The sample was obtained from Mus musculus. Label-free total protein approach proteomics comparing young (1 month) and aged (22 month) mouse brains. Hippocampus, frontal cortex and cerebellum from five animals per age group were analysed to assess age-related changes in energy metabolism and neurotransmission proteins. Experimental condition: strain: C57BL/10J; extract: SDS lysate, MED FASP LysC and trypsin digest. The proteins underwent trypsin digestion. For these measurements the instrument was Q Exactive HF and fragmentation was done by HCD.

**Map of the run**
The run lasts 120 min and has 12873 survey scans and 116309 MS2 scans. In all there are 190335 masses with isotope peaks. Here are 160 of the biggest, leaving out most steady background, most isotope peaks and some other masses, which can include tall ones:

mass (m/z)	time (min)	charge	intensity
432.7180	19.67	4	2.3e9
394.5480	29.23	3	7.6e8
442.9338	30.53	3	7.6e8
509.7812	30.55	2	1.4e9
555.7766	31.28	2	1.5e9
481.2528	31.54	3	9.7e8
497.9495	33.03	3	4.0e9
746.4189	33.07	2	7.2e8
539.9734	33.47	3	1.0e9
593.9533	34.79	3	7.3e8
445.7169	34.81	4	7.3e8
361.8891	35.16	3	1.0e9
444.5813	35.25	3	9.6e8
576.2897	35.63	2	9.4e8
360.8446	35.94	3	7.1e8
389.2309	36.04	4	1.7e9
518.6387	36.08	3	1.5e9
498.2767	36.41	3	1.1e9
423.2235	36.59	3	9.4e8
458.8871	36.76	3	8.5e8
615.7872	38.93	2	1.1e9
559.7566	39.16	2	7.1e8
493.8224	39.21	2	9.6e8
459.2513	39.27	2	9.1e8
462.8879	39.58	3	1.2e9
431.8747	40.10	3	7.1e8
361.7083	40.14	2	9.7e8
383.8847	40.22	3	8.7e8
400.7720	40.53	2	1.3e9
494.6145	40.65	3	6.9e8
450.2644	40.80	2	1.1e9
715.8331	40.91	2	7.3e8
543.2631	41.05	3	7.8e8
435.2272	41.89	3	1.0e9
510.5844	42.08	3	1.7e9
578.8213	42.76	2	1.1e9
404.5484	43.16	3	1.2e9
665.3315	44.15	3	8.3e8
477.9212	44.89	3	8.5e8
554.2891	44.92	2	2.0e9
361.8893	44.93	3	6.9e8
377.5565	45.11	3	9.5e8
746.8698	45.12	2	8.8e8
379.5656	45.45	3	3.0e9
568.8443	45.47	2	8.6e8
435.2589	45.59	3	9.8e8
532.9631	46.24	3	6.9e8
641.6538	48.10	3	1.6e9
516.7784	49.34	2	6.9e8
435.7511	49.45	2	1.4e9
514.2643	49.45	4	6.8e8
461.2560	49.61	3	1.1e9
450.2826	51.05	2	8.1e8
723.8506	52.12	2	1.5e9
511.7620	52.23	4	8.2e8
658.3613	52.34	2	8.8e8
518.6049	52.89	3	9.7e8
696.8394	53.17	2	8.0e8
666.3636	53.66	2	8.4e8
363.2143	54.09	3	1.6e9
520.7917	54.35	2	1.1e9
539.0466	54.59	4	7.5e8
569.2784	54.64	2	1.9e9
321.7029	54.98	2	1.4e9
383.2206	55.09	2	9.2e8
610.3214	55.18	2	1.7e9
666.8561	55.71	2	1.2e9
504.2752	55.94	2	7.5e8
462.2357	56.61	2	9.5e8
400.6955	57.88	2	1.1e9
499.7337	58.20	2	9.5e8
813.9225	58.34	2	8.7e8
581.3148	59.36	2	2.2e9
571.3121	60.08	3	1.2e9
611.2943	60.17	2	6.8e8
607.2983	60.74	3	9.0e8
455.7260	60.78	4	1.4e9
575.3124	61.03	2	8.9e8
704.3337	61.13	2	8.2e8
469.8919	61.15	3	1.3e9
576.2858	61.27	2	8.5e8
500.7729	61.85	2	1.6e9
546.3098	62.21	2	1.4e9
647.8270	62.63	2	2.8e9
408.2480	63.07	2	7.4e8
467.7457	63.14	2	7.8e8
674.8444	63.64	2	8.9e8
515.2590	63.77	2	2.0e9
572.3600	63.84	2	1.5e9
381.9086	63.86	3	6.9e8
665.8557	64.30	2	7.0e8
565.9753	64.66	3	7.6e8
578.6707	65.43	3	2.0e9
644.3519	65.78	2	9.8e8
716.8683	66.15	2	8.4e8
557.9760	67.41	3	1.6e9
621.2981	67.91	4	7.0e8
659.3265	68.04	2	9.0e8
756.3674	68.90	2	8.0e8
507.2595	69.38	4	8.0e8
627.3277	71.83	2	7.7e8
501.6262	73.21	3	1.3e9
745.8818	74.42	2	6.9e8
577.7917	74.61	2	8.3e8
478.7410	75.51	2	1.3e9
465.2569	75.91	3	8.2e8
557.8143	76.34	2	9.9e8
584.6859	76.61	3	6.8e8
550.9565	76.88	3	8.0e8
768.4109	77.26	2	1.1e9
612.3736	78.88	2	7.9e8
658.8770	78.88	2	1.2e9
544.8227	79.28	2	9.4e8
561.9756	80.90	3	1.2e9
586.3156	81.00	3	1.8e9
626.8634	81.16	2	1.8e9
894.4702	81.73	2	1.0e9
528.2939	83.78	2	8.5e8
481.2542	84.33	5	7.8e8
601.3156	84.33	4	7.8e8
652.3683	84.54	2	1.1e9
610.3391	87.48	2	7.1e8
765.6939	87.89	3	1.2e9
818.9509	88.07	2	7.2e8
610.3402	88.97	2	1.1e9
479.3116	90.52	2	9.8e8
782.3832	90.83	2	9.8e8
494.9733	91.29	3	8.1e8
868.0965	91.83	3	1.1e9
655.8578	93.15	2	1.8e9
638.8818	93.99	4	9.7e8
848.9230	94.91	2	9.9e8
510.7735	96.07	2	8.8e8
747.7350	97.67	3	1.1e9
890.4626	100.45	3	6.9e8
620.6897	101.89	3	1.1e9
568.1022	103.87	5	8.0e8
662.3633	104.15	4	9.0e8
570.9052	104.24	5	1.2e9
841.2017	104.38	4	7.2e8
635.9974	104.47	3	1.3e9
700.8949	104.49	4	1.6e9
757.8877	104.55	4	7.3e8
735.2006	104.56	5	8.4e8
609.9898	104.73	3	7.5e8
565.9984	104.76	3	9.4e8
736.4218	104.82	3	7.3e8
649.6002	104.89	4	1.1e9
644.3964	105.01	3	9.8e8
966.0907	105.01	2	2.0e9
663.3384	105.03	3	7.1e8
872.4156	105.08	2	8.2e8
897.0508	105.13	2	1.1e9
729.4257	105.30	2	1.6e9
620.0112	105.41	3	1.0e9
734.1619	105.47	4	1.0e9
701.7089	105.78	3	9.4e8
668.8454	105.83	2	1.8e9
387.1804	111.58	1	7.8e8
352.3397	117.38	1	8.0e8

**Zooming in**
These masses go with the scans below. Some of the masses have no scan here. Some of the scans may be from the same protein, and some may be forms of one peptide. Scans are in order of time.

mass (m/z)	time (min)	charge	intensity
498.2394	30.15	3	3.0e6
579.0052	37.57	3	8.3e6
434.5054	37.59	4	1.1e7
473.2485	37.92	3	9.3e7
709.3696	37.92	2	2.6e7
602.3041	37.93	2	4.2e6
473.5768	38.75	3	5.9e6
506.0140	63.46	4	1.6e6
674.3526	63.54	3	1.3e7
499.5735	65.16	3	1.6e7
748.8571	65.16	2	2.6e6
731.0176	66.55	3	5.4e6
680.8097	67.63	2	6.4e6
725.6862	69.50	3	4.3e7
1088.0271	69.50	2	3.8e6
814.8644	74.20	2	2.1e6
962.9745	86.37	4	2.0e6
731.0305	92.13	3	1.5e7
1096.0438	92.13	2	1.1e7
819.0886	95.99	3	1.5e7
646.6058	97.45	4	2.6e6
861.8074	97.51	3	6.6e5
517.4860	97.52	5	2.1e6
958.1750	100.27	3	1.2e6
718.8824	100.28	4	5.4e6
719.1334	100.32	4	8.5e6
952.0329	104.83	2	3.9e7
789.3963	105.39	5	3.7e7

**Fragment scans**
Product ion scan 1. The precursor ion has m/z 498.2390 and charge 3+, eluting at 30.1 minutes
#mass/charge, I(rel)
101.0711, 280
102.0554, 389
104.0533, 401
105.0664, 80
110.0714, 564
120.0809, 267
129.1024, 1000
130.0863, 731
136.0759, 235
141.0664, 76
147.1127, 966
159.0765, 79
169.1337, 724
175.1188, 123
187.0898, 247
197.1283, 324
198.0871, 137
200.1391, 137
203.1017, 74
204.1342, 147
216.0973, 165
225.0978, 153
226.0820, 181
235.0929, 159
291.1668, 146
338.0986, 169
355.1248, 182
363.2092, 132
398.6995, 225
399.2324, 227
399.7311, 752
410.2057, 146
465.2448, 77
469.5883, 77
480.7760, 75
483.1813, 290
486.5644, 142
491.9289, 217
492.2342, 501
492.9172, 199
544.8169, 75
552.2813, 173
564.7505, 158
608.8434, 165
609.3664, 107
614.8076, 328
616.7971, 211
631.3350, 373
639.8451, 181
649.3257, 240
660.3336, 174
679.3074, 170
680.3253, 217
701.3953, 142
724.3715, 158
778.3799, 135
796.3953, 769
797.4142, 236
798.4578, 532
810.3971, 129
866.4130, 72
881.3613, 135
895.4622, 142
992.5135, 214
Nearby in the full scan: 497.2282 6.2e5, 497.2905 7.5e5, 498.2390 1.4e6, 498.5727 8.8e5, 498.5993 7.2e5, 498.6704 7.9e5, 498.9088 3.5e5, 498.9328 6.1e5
Assignments:
101.0711,a1
102.0554,immonium E
120.0809,immonium F
129.1024,y1-H2O
130.0863,y1-NH3
147.1127,y1
225.0978,b2-H2O
226.0820,b2-NH3
291.1668,y3
355.1248,b3-NH3
398.6995,y7 2+
483.1813,b4-H2O
492.2342,precursor-H2O 3+
552.2813,y10-H2O 2+
616.7971,y11-H2O 2+
649.3257,y6
679.3074,b6-H2O
778.3799,y7-H2O
796.3953,y7
895.4622,y8
992.5135,y9
Proposed peptide: QNEEPVFSRDGSK
Assignment confidence: firm
Source protein: Inactive dipeptidyl peptidase 10 (Dpp10, Q6NXK7)

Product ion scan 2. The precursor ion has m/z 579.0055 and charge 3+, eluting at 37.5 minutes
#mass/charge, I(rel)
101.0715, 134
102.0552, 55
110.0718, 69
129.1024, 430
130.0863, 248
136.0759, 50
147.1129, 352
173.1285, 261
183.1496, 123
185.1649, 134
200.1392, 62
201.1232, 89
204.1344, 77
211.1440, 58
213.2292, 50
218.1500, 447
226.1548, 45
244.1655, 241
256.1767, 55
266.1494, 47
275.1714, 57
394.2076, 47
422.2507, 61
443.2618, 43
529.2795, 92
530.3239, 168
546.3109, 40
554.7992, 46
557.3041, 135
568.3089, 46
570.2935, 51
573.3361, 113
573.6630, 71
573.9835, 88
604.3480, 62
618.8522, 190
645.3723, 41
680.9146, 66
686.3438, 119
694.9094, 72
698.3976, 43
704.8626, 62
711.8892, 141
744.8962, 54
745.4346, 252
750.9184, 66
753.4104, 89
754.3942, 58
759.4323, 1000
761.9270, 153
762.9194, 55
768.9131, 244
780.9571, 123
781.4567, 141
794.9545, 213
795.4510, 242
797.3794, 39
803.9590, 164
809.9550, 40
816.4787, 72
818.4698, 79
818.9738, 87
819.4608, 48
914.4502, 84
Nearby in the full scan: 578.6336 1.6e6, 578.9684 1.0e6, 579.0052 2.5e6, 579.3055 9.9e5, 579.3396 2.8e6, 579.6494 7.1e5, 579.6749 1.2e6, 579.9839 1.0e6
Assignments:
101.0715,immonium Q
102.0552,immonium E
110.0718,immonium H
129.1024,y1-H2O
130.0863,y1-NH3
147.1129,y1
185.1649,a2
200.1392,y2-H2O
201.1232,y2-NH3
218.1500,y2
645.3723,b11 2+
694.9094,b12 2+
750.9184,b13-NH3 2+
753.4104,y13-NH3 2+
759.4323,b13 2+
761.9270,y13 2+
794.9545,b14 2+
795.4510,b14 2+ 13C
809.9550,y14-NH3 2+
818.4698,y14 2+
818.9738,y14 2+ 13C
Proposed peptide: VLQEIHRRIGSVEAK
Assignment confidence: good
Source protein: Inactive dipeptidyl peptidase 10 (Dpp10, Q6NXK7)

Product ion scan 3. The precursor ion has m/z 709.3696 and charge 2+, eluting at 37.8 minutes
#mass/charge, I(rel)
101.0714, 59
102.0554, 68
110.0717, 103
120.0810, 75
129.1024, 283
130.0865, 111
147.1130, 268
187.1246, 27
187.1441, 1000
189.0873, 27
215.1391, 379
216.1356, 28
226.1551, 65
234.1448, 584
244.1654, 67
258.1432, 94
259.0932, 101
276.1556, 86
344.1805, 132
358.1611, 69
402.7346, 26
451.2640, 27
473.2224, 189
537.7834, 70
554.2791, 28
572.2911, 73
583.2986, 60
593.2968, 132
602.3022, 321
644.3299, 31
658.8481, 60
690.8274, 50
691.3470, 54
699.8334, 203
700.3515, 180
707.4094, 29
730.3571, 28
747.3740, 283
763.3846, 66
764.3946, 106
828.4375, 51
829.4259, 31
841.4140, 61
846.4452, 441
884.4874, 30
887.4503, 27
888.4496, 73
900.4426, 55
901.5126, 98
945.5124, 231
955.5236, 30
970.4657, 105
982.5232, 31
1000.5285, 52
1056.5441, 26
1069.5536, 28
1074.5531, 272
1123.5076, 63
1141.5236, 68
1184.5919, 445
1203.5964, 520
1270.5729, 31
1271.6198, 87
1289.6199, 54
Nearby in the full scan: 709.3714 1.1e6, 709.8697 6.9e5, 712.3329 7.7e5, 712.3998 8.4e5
Assignments:
102.0554,immonium E
129.1024,y1-H2O
130.0865,y1-NH3
147.1130,y1
187.1441,a2
215.1391,b2
216.1356,y2-H2O
234.1448,y2
259.0932,internal EE
344.1805,b3
358.1611,internal EEV
473.2224,b4
537.7834,y10 2+
554.2791,b5-H2O
572.2911,b5
593.2968,y11-H2O 2+
602.3022,y11 2+
658.8481,y12 2+
700.3515,precursor-H2O 2+
730.3571,y7-NH3
747.3740,y7
828.4375,y8-H2O
829.4259,y8-NH3
846.4452,y8
884.4874,b8
945.5124,y9
955.5236,b9
1056.5441,y10-H2O
1069.5536,b10
1074.5531,y10
1184.5919,b11
1203.5964,y11
1271.6198,b12
Proposed peptide: TIEEVVGRANDSK
Assignment confidence: firm
Source protein: Aldehyde dehydrogenase, mitochondrial (Aldh2, P47738)

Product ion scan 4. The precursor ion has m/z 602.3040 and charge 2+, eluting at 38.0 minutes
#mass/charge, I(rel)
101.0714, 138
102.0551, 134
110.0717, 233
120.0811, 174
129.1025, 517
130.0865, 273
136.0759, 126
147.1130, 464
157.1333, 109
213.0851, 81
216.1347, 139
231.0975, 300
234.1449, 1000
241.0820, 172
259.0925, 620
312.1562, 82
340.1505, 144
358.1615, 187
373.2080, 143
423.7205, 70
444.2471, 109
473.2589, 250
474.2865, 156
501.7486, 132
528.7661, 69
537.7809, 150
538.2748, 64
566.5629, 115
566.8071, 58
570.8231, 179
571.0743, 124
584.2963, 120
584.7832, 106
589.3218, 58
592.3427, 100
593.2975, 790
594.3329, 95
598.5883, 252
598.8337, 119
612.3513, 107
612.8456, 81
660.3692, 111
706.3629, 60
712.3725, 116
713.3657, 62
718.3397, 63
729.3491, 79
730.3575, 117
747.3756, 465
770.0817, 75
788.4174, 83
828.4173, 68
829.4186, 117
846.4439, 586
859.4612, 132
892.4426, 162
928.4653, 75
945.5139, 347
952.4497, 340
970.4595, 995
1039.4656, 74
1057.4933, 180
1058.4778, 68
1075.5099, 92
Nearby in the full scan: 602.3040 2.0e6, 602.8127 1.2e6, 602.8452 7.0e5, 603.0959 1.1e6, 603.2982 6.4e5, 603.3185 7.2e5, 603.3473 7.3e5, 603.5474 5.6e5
Against scan 3, the neutral mass is about 214.13 Da lighter. The two peak together, so the shorter may have broken off the longer in the ion source. Recurring here: scan 3's y1, y2, y7, y8, y9 and y10 2+. Moved by the same mass: scan 3's b4 to 259.0925 (b2 here), b5 to 358.1615 (b3 here), b11 to 970.4595 (b9 here), b12 to 1057.4933 (b10 here).
Assignments:
102.0551,a1
129.1025,y1-H2O
130.0865,y1-NH3
147.1130,y1
216.1347,y2-H2O
231.0975,a2
234.1449,y2
241.0820,b2-H2O
259.0925,b2
340.1505,b3-H2O
358.1615,b3
473.2589,y9 2+
537.7809,y10 2+
593.2975,precursor-H2O 2+
747.3756,y7
829.4186,y8-NH3
846.4439,y8
945.5139,y9
952.4497,b9-H2O
970.4595,b9
1057.4933,b10
Proposed peptide: EEVVGRANDSK
Assignment confidence: firm
Source protein: Aldehyde dehydrogenase, mitochondrial (Aldh2, P47738)

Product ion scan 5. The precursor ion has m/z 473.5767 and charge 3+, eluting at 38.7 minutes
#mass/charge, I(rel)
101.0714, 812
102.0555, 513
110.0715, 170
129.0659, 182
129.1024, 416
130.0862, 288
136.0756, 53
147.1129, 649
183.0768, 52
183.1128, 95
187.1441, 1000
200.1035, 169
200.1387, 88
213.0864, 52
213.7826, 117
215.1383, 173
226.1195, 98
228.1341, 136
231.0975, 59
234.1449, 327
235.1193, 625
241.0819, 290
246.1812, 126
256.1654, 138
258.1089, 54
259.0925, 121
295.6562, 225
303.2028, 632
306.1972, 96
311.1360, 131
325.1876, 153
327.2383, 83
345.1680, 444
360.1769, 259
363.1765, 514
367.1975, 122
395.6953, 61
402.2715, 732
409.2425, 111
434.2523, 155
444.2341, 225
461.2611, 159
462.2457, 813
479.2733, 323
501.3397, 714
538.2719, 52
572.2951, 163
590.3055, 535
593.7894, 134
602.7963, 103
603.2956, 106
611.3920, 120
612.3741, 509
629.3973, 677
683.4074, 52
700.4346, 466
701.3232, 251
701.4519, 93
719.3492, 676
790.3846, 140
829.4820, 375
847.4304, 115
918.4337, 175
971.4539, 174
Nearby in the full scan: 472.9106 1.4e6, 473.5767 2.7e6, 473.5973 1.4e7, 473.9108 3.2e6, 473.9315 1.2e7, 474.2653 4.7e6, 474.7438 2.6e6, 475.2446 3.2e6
Against scan 3, the neutral mass is about 0.98 Da heavier. Shared peaks include that scan's b2, b5, y1 and y2. Shifted by that mass, divided by the ion's charge: that scan's y8 to 847.4304, y10 2+ to 538.2719, y11 2+ to 602.7963.
Assignments:
102.0555,immonium E
129.1024,y1-H2O
130.0862,y1-NH3
147.1129,y1
187.1441,a2
215.1383,b2
234.1449,y2
538.2719,y10 2+
572.2951,b5
593.7894,y11-H2O 2+
602.7963,y11 2+
603.2956,y11 2+ 13C
847.4304,y8
Proposed peptide: TIEEVVGRAN[Deamidated]DSK
Assignment confidence: fair
Source protein: Aldehyde dehydrogenase, mitochondrial (Aldh2, P47738), if the peptide is right

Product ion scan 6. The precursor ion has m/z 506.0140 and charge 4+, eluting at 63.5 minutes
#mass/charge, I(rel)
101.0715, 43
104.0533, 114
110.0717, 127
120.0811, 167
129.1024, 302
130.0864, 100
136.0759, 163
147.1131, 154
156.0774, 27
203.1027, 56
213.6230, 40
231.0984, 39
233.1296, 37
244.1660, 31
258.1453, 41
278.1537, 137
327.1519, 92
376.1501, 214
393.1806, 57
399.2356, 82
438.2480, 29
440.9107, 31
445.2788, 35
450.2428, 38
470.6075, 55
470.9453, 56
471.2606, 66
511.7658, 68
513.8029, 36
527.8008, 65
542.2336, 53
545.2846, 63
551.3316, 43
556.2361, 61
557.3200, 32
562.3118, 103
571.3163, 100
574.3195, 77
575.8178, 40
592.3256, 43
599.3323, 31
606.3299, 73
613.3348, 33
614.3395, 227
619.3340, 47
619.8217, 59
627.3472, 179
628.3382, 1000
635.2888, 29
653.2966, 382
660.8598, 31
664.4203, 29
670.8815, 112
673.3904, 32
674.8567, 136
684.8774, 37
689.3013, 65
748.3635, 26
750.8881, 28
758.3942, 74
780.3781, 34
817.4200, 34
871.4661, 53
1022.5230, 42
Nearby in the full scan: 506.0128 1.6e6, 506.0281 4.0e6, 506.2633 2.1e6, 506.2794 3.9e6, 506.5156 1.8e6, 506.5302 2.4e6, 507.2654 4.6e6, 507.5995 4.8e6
Assignments:
104.0533,immonium M
120.0811,immonium F
129.1024,y1-H2O
130.0864,y1-NH3
136.0759,immonium Y
147.1131,y1
278.1537,y2
327.1519,y5 2+
376.1501,y3-NH3
393.1806,y3
471.2606,b8 2+
527.8008,b9 2+
562.3118,b10-H2O 2+
571.3163,b10 2+
619.3340,b11-H2O 2+
619.8217,b11-NH3 2+
628.3382,b11 2+
635.2888,y5-H2O
653.2966,y5
684.8774,b12 2+
748.3635,y6-H2O
Proposed peptide: GPNRNRVFISNIPYDMK
Assignment confidence: firm
Source protein: Myelin expression factor 2 (Myef2, Q8C854)
Likely also present: REIIDMIKPDHVEGIQK, 4+, precursor 506.03. Ions: b3 399.2356, y4 445.2788, y5 574.3195, b5 627.3472, y6 673.3904, b7 871.4661, y9 1022.5230

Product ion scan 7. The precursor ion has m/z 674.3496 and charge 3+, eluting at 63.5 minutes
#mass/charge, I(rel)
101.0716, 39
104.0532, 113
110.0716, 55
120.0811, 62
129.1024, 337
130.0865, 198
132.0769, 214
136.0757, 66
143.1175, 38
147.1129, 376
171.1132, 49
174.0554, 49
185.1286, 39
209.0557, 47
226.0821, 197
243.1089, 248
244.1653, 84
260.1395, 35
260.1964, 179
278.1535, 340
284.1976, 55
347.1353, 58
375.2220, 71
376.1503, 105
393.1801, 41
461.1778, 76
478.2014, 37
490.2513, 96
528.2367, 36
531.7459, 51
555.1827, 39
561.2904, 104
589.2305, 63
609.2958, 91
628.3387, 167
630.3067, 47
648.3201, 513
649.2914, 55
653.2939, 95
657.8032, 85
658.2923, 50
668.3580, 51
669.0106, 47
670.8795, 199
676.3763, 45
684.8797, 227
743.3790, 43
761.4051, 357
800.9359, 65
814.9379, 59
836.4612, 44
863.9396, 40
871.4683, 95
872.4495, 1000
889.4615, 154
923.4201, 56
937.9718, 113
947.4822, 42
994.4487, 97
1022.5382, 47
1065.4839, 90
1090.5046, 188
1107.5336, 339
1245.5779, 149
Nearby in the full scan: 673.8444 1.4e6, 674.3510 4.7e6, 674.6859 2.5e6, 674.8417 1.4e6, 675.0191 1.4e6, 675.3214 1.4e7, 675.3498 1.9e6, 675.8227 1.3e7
Same neutral mass as scan 6, at another charge and at about the same time. Shared peaks include that scan's b11 2+, b12 2+, y1, y2, y3 and y5.
Assignments:
104.0532,immonium M
120.0811,immonium F
129.1024,y1-H2O
130.0865,y1-NH3
136.0757,immonium Y
147.1129,y1
278.1535,y2
376.1503,y3-NH3
393.1801,y3
628.3387,b11 2+
653.2939,y5
684.8797,b12 2+
814.9379,b14 2+
863.9396,b15-NH3 2+
872.4495,b15 2+
937.9718,b16 2+
Proposed peptide: GPNRNRVFISNIPYDMK
Assignment confidence: good
Source protein: Myelin expression factor 2 (Myef2, Q8C854)
Likely also present: GILAADESVGSMAK, 2+, precursor 674.84. Ions: b2 171.1132, b3 284.1976, y9 923.4201, y10 994.4487, y11 1065.4839

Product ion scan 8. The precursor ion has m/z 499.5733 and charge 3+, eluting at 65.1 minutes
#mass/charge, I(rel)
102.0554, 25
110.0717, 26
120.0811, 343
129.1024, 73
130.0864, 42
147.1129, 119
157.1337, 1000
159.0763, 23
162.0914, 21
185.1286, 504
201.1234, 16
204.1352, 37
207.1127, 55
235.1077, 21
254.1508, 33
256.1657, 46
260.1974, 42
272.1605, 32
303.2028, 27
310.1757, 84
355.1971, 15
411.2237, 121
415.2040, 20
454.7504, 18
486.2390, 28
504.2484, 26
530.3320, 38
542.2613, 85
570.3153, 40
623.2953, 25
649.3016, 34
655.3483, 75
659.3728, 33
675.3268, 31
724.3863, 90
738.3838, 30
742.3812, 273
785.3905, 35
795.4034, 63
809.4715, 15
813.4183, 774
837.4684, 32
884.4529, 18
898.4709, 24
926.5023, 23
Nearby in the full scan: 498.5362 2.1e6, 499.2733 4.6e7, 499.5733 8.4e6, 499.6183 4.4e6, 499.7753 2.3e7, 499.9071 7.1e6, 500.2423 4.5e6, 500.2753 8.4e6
Assignments:
102.0554,immonium E
110.0717,immonium H
120.0811,immonium F
129.1024,y1-H2O
130.0864,y1-NH3
147.1129,y1
207.1127,a2
235.1077,b2
260.1974,y2
623.2953,y11-NH3 2+
675.3268,y12 2+
738.3838,y6
837.4684,y7
Proposed peptide: FSQCGHVMFAEIK
Assignment confidence: firm
Source protein: Myelin expression factor 2 (Myef2, Q8C854)
Likely also present: VRAWGPGLEGGIVGK, 3+, precursor 499.29. Ions: y2 204.1352, y3 303.2028, y6 530.3320, b5 570.3153, y7 659.3728, b7 724.3863

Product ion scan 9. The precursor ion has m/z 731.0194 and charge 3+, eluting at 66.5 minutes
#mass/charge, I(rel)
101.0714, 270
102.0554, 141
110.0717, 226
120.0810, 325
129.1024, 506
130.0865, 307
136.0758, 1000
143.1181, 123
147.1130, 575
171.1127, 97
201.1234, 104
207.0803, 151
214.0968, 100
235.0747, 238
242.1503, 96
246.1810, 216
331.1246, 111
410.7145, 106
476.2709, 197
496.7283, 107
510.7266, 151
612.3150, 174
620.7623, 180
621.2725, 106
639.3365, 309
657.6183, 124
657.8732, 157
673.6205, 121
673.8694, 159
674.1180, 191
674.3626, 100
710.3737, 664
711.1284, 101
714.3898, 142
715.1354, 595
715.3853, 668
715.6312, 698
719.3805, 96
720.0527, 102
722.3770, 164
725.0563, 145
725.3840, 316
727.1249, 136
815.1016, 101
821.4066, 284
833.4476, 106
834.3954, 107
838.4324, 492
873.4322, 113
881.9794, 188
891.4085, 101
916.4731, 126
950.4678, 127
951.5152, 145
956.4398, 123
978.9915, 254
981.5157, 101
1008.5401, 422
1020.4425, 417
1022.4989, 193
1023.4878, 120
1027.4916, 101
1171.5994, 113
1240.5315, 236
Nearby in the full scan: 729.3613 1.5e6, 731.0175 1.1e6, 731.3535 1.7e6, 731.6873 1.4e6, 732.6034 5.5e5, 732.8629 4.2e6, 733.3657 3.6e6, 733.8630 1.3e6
Assignments:
101.0714,immonium Q
102.0554,immonium E
129.1024,y1-H2O
130.0865,y1-NH3
136.0758,immonium Y
143.1181,internal LG-CO
147.1130,y1
171.1127,internal LG
207.0803,a2
235.0747,b2
242.1503,internal LQ
246.1810,y2
410.7145,y7-H2O 2+
476.2709,y4
510.7266,b10 2+
620.7623,b12 2+
639.3365,y5
710.3737,y6
821.4066,y7-NH3
838.4324,y7
891.4085,b9
950.4678,y17 2+
951.5152,y8
956.4398,b10-CH4SO
978.9915,y18 2+
1008.5401,y9
1020.4425,b10
1022.4989,y19 2+
1171.5994,y10
1240.5315,b12
Proposed peptide: M[Oxidation]SGSGRELGEYGLQAYTEVK
Assignment confidence: firm
Source protein: Aldehyde dehydrogenase, mitochondrial (Aldh2, P47738)

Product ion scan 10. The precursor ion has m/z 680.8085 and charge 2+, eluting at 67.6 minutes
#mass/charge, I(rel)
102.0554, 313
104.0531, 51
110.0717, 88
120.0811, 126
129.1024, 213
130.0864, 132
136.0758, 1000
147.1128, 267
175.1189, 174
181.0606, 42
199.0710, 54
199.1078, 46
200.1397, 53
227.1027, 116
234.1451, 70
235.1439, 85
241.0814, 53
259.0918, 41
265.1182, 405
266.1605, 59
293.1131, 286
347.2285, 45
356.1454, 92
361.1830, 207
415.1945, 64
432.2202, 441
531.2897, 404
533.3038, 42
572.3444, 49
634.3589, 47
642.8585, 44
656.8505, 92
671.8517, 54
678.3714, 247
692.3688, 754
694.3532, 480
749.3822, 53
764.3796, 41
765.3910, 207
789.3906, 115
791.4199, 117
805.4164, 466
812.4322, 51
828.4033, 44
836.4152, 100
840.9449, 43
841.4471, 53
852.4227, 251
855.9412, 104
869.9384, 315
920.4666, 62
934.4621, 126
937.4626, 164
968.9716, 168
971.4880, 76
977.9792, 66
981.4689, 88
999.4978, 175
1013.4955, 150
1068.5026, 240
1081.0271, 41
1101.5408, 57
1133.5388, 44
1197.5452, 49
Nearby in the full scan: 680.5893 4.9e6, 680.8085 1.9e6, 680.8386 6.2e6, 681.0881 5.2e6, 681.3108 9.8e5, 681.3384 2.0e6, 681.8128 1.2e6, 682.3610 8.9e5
Assignments:
102.0554,immonium E
104.0531,immonium M
129.1024,y1-H2O
130.0864,y1-NH3
136.0758,immonium Y
147.1128,y1
234.1451,y2
265.1182,a2
293.1131,b2
347.2285,y3
533.3038,y4
634.3589,y5
749.3822,y6
836.4152,y7
937.4626,y8
1068.5026,y9
1197.5452,y10
Proposed peptide: YEMTSDTWLSK
Assignment confidence: firm
Source protein: Inactive dipeptidyl peptidase 10 (Dpp10, Q6NXK7)

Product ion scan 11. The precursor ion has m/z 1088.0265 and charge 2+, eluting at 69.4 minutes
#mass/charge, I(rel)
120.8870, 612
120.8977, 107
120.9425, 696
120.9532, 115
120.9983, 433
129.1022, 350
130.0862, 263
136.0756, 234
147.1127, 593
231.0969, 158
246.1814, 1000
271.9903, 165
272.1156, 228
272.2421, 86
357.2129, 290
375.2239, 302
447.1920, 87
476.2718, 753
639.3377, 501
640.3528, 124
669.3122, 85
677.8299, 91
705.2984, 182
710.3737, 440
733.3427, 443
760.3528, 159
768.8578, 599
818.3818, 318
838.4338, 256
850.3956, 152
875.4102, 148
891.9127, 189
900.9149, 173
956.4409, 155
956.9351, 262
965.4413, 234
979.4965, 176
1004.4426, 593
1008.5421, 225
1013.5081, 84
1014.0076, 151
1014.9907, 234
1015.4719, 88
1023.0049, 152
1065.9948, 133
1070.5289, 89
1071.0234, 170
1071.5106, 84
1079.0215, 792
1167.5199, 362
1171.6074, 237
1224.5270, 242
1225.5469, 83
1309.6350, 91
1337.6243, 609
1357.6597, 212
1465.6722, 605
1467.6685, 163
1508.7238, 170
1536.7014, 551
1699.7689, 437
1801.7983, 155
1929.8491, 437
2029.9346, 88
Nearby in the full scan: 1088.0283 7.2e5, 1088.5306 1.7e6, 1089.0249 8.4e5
Against scan 9, this peptide measures about 16.00 Da lighter. Recurring here: that scan's y1, y2, y4, y5, y6, y7, y9 and y10. Shifted by that mass: that scan's b9 to 875.4102, b10 to 1004.4426, b12 to 1224.5270.
Assignments:
129.1022,y1-H2O
130.0862,y1-NH3
136.0756,immonium Y
147.1127,y1
231.0969,internal TE
246.1814,y2
357.2129,y3-H2O
375.2239,y3
476.2718,y4
639.3377,y5
669.3122,b13 2+
705.2984,b7
710.3737,y6
733.3427,b14 2+
760.3528,b15-NH3 2+
768.8578,b15 2+
818.3818,b8
838.4338,y7
850.3956,b16 2+
875.4102,b9
891.9127,b17-H2O 2+
900.9149,b17 2+
956.4409,b18-H2O 2+
956.9351,b18-NH3 2+
965.4413,b18 2+
1004.4426,b10
1008.5421,y9
1013.5081,y19-H2O 2+
1014.0076,y19-NH3 2+
1079.0215,precursor-H2O 2+
1167.5199,b11
1171.6074,y10
1224.5270,b12
1337.6243,b13
1357.6597,y12
1465.6722,b14
1508.7238,a15
1536.7014,b15
1699.7689,b16
1929.8491,b18
Proposed peptide: MSGSGRELGEYGLQAYTEVK
Assignment confidence: firm
Source protein: Aldehyde dehydrogenase, mitochondrial (Aldh2, P47738)

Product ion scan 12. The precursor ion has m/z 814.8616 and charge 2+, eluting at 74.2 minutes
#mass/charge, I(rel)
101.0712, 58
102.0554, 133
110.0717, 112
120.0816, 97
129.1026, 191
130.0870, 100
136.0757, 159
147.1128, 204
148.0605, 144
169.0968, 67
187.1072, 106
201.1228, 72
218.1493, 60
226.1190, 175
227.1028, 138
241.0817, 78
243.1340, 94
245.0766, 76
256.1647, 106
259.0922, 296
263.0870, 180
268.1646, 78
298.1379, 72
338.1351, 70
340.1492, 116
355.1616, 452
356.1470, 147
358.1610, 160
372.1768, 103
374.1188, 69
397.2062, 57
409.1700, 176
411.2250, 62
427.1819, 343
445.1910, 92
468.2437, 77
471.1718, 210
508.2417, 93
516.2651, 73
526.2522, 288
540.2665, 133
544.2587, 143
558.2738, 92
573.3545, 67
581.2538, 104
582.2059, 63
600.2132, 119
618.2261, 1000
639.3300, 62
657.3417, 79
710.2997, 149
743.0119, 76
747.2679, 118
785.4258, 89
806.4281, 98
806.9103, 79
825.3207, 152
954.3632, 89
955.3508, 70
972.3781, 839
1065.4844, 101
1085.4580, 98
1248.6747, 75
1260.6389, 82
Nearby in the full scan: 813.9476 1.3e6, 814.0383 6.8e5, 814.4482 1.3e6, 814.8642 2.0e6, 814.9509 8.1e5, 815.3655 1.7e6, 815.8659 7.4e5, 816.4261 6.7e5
Assignments:
101.0712,immonium Q
102.0554,a1
148.0605,y1
169.0968,internal VS-H2O
187.1072,internal VS
226.1190,internal PQ
227.1028,internal EP
241.0817,b2-H2O
245.0766,y2-H2O
259.0922,b2
263.0870,y2
338.1351,internal EPE-H2O
340.1492,b3-H2O
355.1616,internal PQE
356.1470,internal EPE
358.1610,b3
374.1188,y3-H2O
427.1819,b4-H2O
445.1910,b4
468.2437,internal LPQE
471.1718,internal PEED
516.2651,a5
526.2522,b5-H2O
544.2587,b5
581.2538,internal PQEPE
600.2132,y5-H2O
618.2261,y5
639.3300,b6-H2O
657.3417,b6
710.2997,internal PQEPEE
747.2679,y6
954.3632,y8-H2O
955.3508,y8-NH3
972.3781,y8
1085.4580,y9
Proposed peptide: EEVSVLPQEPEEDE
Assignment confidence: firm
Source protein: Inactive dipeptidyl peptidase 10 (Dpp10, Q6NXK7)

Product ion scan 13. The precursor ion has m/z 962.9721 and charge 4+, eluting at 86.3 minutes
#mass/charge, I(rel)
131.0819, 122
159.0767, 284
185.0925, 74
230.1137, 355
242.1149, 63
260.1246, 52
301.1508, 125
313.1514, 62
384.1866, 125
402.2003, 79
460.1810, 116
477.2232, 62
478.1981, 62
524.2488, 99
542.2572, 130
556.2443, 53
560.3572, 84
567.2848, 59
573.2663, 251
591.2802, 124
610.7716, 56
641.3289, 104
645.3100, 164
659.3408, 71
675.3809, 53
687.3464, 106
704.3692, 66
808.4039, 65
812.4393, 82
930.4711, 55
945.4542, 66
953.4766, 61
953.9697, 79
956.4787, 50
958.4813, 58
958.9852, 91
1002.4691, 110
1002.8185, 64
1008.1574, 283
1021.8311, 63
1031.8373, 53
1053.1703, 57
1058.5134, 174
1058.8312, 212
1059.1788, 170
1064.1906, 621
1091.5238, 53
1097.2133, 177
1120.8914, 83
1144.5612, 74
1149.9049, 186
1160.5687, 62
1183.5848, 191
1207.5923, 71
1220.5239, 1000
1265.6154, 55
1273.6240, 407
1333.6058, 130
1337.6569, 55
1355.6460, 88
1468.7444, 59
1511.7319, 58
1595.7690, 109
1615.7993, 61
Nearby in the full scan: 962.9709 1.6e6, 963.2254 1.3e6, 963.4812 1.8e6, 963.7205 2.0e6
Assignments:
131.0819,a2
159.0767,b2
230.1137,b3
242.1149,internal ATS-H2O
260.1246,internal ATS
301.1508,b4
384.1866,b5-H2O
402.2003,b5
477.2232,internal PNHQ
542.2572,b7-H2O
560.3572,y5
641.3289,b8-H2O
645.3100,internal PAPNHQ
659.3408,b8
675.3809,y6
808.4039,y13 2+
812.4393,y7
958.4813,precursor-H2O 4+
1008.1574,y25 3+
1031.8373,y26 3+
1058.8312,b29 3+
1064.1906,y27 3+
1097.2133,y28 3+
1120.8914,y29 3+
1149.9049,y30 3+
1160.5687,y19 2+
1183.5848,y31 3+
1273.6240,y21 2+
1337.6569,y22 2+
1355.6460,y11
1468.7444,y12
1511.7319,y25 2+
1595.7690,y27 2+
1615.7993,y13
Proposed peptide: SAAATSAVPAPNHQPEVFCNQIFINNEWHDAVSRK
Assignment confidence: firm
Source protein: Aldehyde dehydrogenase, mitochondrial (Aldh2, P47738)

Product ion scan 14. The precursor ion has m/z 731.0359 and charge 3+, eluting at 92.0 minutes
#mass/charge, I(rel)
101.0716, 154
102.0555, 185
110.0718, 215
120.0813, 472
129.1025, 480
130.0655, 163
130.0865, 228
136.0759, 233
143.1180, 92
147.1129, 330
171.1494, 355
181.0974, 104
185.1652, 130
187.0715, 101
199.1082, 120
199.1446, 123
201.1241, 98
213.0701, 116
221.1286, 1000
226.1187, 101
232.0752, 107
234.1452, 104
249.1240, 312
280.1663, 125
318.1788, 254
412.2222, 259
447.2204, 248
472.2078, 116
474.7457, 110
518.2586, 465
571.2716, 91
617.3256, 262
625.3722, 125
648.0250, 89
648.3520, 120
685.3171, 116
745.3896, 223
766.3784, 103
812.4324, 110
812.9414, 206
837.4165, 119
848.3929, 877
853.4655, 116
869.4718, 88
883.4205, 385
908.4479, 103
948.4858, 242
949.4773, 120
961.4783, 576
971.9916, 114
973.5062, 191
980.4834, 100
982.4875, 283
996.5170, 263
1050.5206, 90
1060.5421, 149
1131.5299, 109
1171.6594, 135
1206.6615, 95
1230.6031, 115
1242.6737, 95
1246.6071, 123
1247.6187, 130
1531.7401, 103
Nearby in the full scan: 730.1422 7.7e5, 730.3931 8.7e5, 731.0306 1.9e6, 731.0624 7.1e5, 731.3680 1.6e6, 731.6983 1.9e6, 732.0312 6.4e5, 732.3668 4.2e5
Assignments:
101.0716,immonium Q
102.0555,immonium E
120.0813,immonium F
129.1025,y1-H2O
130.0865,y1-NH3
147.1129,y1
181.0974,internal PT-H2O
187.0715,internal GE
199.1082,internal PT
201.1241,internal TV
221.1286,a2
232.0752,internal CQ
249.1240,b2
318.1788,y3
412.2222,internal PTVN
447.2204,b4
472.2078,internal PSTGE
518.2586,y5
571.2716,internal PSTGEV
617.3256,y6
745.3896,y7
766.3784,y15 2+
848.3929,y8
961.4783,y9
971.9916,y19 2+
1060.5421,y10
1131.5299,b11
1230.6031,b12
1246.6071,y12
1247.6187,y12 13C
1531.7401,y15
Proposed peptide: TFPTVNPSTGEVICQVAEGNK
Assignment confidence: good
Source protein: Aldehyde dehydrogenase, mitochondrial (Aldh2, P47738)

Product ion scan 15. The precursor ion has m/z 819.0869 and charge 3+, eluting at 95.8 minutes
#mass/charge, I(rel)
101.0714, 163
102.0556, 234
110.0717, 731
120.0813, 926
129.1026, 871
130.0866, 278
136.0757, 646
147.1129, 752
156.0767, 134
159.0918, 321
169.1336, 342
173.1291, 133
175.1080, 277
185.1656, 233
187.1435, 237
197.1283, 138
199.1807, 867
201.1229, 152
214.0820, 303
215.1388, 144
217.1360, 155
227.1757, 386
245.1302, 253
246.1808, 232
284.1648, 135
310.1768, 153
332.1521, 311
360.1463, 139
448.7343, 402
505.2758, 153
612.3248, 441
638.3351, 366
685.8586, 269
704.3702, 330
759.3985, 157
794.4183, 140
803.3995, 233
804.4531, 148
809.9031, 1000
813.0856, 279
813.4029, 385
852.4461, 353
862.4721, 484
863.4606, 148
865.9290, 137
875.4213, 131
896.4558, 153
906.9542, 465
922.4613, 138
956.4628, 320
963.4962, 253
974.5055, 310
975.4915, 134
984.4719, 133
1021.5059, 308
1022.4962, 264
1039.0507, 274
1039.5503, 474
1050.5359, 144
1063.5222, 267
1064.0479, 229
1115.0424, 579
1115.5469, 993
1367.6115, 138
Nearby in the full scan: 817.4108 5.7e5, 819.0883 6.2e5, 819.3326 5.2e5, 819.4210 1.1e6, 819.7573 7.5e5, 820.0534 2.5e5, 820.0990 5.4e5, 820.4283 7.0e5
Assignments:
101.0714,immonium Q
120.0813,immonium F
129.1026,y1-H2O
130.0866,y1-NH3
136.0757,immonium Y
147.1129,y1
199.1807,a2
227.1757,b2
246.1808,y2
813.0856,precursor-H2O 3+
813.4029,precursor-NH3 3+
862.4721,y8
896.4558,b18 2+
906.9542,y16 2+
1063.5222,y21 2+
1115.0424,y22 2+
1115.5469,y22 2+ 13C
Proposed peptide: LLCGGGAAADRGYFIQPTVFGDVK
Assignment confidence: good
Source protein: Aldehyde dehydrogenase, mitochondrial (Aldh2, P47738)

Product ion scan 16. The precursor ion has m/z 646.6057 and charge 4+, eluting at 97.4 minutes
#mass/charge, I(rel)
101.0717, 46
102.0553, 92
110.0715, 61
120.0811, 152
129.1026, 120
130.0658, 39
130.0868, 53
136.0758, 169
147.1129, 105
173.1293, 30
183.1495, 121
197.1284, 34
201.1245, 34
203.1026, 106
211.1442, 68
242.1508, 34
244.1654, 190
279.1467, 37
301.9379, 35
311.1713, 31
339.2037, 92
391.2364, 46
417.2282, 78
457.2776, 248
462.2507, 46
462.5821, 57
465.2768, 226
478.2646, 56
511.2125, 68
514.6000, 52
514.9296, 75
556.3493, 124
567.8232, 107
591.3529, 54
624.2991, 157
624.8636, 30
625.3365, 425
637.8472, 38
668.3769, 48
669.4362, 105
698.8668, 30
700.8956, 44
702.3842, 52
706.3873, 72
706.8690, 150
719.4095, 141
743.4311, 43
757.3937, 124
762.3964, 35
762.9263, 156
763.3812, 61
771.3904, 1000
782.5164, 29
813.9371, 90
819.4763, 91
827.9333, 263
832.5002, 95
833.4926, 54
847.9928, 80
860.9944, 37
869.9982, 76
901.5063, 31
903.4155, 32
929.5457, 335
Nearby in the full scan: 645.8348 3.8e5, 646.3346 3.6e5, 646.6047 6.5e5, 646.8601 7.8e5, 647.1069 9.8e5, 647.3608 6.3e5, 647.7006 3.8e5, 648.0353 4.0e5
Assignments:
101.0717,immonium Q
102.0553,immonium E
110.0715,immonium H
120.0811,immonium F
129.1026,y1-H2O
130.0868,y1-NH3
136.0758,immonium Y
147.1129,y1
173.1293,internal LS-CO
183.1495,internal LP-CO
201.1245,internal LS
211.1442,internal LP
242.1508,internal LQ
244.1654,y2
339.2037,internal PLQ
391.2364,y3
417.2282,b10 3+
465.2768,y8 2+
478.2646,y4
514.6000,b12 3+
514.9296,b12 3+ 13C
567.8232,b9 2+
591.3529,y5
625.3365,b10 2+
702.3842,y6-NH3
706.8690,b11 2+
719.4095,y6
771.3904,b12 2+
827.9333,b13 2+
832.5002,y7
929.5457,y8
Proposed peptide: RETRILHIDDYELPLQLSFPK
Assignment confidence: firm
Source protein: Inactive dipeptidyl peptidase 10 (Dpp10, Q6NXK7)

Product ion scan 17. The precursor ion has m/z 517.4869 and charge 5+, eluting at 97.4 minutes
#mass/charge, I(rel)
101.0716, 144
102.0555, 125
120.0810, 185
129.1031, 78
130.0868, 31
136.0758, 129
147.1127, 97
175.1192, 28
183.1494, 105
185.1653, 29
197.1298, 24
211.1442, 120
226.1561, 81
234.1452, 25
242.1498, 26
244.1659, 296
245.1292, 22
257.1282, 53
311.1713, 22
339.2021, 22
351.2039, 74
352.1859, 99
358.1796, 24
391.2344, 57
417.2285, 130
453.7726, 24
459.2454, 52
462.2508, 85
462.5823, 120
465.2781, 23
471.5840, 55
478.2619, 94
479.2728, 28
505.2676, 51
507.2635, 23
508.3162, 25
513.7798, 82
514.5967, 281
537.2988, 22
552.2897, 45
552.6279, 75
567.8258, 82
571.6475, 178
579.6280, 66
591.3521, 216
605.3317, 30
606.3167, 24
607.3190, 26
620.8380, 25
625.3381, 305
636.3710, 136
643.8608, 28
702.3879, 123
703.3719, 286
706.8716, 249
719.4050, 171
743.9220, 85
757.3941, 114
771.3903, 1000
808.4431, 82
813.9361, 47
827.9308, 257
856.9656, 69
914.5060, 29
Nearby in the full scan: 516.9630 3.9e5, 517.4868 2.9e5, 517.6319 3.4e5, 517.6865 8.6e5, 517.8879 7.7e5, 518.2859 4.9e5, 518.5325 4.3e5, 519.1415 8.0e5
Same neutral mass as scan 16, at another charge and at about the same time. Shared peaks include scan 16's b13 2+, y1, y2, y3, y4, y5, y6 and y8 2+.
Assignments:
101.0716,immonium Q
102.0555,immonium E
120.0810,immonium F
129.1031,y1-H2O
130.0868,y1-NH3
136.0758,immonium Y
147.1127,y1
183.1494,internal LP-CO
211.1442,internal LP
226.1561,y2-H2O
242.1498,internal LQ
244.1659,y2
245.1292,internal FP
339.2021,internal PLQ
351.2039,y6-H2O 2+
391.2344,y3
417.2285,b10 3+
453.7726,b7 2+
465.2781,y8 2+
471.5840,b11 3+
478.2619,y4
514.5967,b12 3+
552.2897,b13 3+
552.6279,b13 3+ 13C
567.8258,b9 2+
591.3521,y5
625.3381,b10 2+
702.3879,y6-NH3
706.8716,b11 2+
719.4050,y6
771.3903,b12 2+
827.9308,b13 2+
Proposed peptide: RETRILHIDDYELPLQLSFPK
Assignment confidence: firm
Source protein: Inactive dipeptidyl peptidase 10 (Dpp10, Q6NXK7)

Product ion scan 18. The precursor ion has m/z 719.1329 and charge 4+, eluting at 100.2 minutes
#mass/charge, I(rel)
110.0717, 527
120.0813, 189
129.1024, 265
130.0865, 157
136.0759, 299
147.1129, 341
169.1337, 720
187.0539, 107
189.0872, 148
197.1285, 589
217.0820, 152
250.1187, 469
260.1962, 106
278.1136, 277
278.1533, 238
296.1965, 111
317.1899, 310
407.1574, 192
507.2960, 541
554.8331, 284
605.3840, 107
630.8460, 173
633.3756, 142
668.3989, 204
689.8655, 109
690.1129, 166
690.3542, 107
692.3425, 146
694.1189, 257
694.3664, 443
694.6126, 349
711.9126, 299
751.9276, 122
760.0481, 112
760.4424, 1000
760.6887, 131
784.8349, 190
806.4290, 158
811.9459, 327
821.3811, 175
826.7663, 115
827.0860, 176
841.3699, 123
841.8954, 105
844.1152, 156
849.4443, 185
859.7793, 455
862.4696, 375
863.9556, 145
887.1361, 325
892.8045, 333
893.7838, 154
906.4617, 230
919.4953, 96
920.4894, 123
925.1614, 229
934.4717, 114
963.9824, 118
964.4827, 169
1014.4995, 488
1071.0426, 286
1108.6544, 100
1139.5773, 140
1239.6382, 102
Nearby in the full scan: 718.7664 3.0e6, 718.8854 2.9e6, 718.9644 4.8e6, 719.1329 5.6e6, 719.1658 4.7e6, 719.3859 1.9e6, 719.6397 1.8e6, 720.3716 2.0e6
Assignments:
110.0717,immonium H
120.0813,immonium F
129.1024,y1-H2O
130.0865,y1-NH3
136.0759,immonium Y
147.1129,y1
169.1337,a2
189.0872,internal TD-CO
197.1285,b2
217.0820,internal TD
278.1533,y2
296.1965,b3
633.3756,internal PVVSLH
692.3425,y6
694.1189,y24 4+
694.3664,y24 4+ 13C
694.6126,y24 4+ 13C2
760.0481,y19 3+
821.3811,y7
826.7663,y21 3+
849.4443,y14 2+
859.7793,y22 3+
892.8045,y23 3+
906.4617,y15 2+
925.1614,y24 3+
934.4717,y8
963.9824,y16 2+
964.4827,y16 2+ 13C
1014.4995,y17 2+
1071.0426,y18 2+
1139.5773,y19 2+
1239.6382,y21 2+
Proposed peptide: VPVVSLHITDNPSRYFLLENNSVMK selected as M+1
Assignment confidence: firm
Source protein: Inactive dipeptidyl peptidase 10 (Dpp10, Q6NXK7)

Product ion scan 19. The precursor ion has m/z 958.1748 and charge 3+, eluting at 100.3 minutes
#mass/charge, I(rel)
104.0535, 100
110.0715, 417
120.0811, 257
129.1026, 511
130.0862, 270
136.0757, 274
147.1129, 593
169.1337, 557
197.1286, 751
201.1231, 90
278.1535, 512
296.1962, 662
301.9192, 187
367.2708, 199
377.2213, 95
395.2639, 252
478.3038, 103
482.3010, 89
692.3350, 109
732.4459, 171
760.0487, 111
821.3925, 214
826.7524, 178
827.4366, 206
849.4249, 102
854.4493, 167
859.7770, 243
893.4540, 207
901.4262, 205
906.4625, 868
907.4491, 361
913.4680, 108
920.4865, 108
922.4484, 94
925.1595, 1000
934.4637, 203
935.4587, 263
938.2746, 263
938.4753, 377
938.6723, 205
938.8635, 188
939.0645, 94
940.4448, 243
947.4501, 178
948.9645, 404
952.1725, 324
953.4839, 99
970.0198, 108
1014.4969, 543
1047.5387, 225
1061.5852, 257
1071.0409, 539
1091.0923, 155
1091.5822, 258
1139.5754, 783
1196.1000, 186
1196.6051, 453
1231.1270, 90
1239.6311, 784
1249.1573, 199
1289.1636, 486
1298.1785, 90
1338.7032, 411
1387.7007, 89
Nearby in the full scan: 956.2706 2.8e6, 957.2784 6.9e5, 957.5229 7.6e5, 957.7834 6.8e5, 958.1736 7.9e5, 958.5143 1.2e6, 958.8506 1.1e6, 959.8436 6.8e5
Assignments:
104.0535,immonium M
110.0715,immonium H
120.0811,immonium F
129.1026,y1-H2O
130.0862,y1-NH3
136.0757,immonium Y
147.1129,y1
169.1337,a2
197.1286,b2
201.1231,internal SL
278.1535,y2
296.1962,b3
367.2708,a4
377.2213,y3
395.2639,b4
482.3010,b5
692.3350,y6
732.4459,b7
821.3925,y7
849.4249,y14 2+
859.7770,y22 3+
906.4625,y15 2+
913.4680,b16 2+
934.4637,y8
952.1725,precursor-H2O 3+
970.0198,b17 2+
1014.4969,y17 2+
1047.5387,y9
1061.5852,b10
1071.0409,y18 2+
1091.0923,b19 2+
1139.5754,y19 2+
1196.1000,y20 2+
1196.6051,b21-NH3 2+
1231.1270,y21-NH3 2+
1239.6311,y21 2+
1289.1636,y22 2+
1298.1785,b23 2+
1338.7032,y23 2+
Proposed peptide: VPVVSLHITDNPSRYFLLENNSVMK
Assignment confidence: firm
Source protein: Inactive dipeptidyl peptidase 10 (Dpp10, Q6NXK7)

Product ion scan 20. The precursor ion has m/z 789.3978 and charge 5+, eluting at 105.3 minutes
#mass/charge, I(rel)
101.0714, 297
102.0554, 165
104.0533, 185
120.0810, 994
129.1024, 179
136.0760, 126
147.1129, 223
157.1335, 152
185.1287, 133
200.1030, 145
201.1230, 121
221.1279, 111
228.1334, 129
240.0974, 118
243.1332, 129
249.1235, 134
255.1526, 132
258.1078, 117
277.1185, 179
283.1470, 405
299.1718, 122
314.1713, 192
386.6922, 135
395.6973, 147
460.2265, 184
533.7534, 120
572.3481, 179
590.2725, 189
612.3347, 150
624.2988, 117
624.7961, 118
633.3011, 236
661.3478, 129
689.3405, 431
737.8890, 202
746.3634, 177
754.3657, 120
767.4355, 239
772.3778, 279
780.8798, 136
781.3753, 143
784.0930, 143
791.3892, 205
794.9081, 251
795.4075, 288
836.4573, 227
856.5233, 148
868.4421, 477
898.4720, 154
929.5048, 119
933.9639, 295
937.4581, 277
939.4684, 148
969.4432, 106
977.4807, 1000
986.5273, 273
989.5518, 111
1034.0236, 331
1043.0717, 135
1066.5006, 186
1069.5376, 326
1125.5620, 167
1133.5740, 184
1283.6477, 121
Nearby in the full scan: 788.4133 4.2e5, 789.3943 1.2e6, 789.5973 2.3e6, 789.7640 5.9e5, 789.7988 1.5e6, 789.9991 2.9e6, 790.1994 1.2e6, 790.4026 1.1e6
Assignments:
101.0714,immonium Q
102.0554,immonium E
104.0533,immonium M
120.0810,immonium F
129.1024,y1-H2O
147.1129,y1
157.1335,internal AI-CO
185.1287,internal AI
200.1030,internal QA
201.1230,internal TV
221.1279,internal TF-CO
228.1334,internal VQ
240.0974,internal EQ-H2O
243.1332,internal IE
249.1235,internal TF
258.1078,internal EQ
277.1185,internal FE
299.1718,internal AVQ
314.1713,internal AIE
386.6922,b8-H2O 2+
395.6973,b8 2+
460.2265,b9-H2O 2+
533.7534,b10 2+
590.2725,b6
624.2988,b12-H2O 2+
624.7961,b12-H2O 2+ 13C
633.3011,b12 2+
661.3478,a7
689.3405,b7
737.8890,y12 2+
754.3657,b14 2+
767.4355,y6
772.3778,b8-H2O
780.8798,b15-H2O 2+
781.3753,b15-NH3 2+
794.9081,y13 2+
795.4075,y13 2+ 13C
868.4421,y14 2+
933.9639,y15 2+
937.4581,b9
977.4807,y16 2+
1034.0236,y17 2+
1066.5006,b10
1069.5376,y18 2+
1133.5740,y19 2+
Proposed peptide: SRGMGTVTFEQAIEAVQAISMFNGQFLFDRPMHVK
Assignment confidence: firm
Source protein: Myelin expression factor 2 (Myef2, Q8C854)

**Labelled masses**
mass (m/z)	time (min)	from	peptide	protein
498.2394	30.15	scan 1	QNEEPVFSRDGSK	Dpp10
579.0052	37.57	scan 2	VLQEIHRRIGSVEAK	Dpp10
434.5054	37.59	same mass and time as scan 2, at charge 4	VLQEIHRRIGSVEAK	Dpp10
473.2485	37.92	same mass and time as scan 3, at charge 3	TIEEVVGRANDSK	Aldh2
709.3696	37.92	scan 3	TIEEVVGRANDSK	Aldh2
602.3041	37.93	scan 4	EEVVGRANDSK	Aldh2
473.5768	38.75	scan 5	TIEEVVGRAN[Deamidated]DSK (uncertain)	Aldh2, if the peptide is right
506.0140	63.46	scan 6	GPNRNRVFISNIPYDMK	Myef2
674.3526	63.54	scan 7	GPNRNRVFISNIPYDMK	Myef2
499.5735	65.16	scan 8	FSQCGHVMFAEIK	Myef2
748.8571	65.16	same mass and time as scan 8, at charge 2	FSQCGHVMFAEIK	Myef2
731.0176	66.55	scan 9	M[Oxidation]SGSGRELGEYGLQAYTEVK	Aldh2
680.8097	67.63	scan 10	YEMTSDTWLSK	Dpp10
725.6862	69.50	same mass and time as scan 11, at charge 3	MSGSGRELGEYGLQAYTEVK	Aldh2
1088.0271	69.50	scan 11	MSGSGRELGEYGLQAYTEVK	Aldh2
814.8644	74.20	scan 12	EEVSVLPQEPEEDE	Dpp10
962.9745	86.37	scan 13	SAAATSAVPAPNHQPEVFCNQIFINNEWHDAVSRK	Aldh2
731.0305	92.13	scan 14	TFPTVNPSTGEVICQVAEGNK	Aldh2
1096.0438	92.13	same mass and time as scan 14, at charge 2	TFPTVNPSTGEVICQVAEGNK	Aldh2
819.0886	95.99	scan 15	LLCGGGAAADRGYFIQPTVFGDVK	Aldh2
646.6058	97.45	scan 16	RETRILHIDDYELPLQLSFPK	Dpp10
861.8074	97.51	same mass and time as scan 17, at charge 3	RETRILHIDDYELPLQLSFPK	Dpp10
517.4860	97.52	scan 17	RETRILHIDDYELPLQLSFPK	Dpp10
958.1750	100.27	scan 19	VPVVSLHITDNPSRYFLLENNSVMK	Dpp10
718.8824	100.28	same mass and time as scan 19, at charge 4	VPVVSLHITDNPSRYFLLENNSVMK	Dpp10
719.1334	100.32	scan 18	VPVVSLHITDNPSRYFLLENNSVMK selected as M+1	Dpp10
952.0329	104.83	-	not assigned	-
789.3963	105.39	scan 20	SRGMGTVTFEQAIEAVQAISMFNGQFLFDRPMHVK	Myef2

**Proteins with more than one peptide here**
- Scans 1, 2, 10, 12, 16, 17, 18 and 19: 6 peptides of Inactive dipeptidyl peptidase 10 (Dpp10, Q6NXK7). These scans cover residues 361-384, 499-523, 534-554, 612-626 and 784-797 of its 797 residues.
- Scans 3, 4, 9, 11, 13, 14 and 15: 6 peptides of Aldehyde dehydrogenase, mitochondrial (Aldh2, P47738). These scans cover residues 20-75, 386-409, 431-443 and 489-508 of its 519 residues. Scan 5 may belong here too.
- Scans 6, 7, 8 and 20: 3 peptides of Myelin expression factor 2 (Myef2, Q8C854). These scans cover residues 87-103, 263-297 and 534-546 of its 591 residues.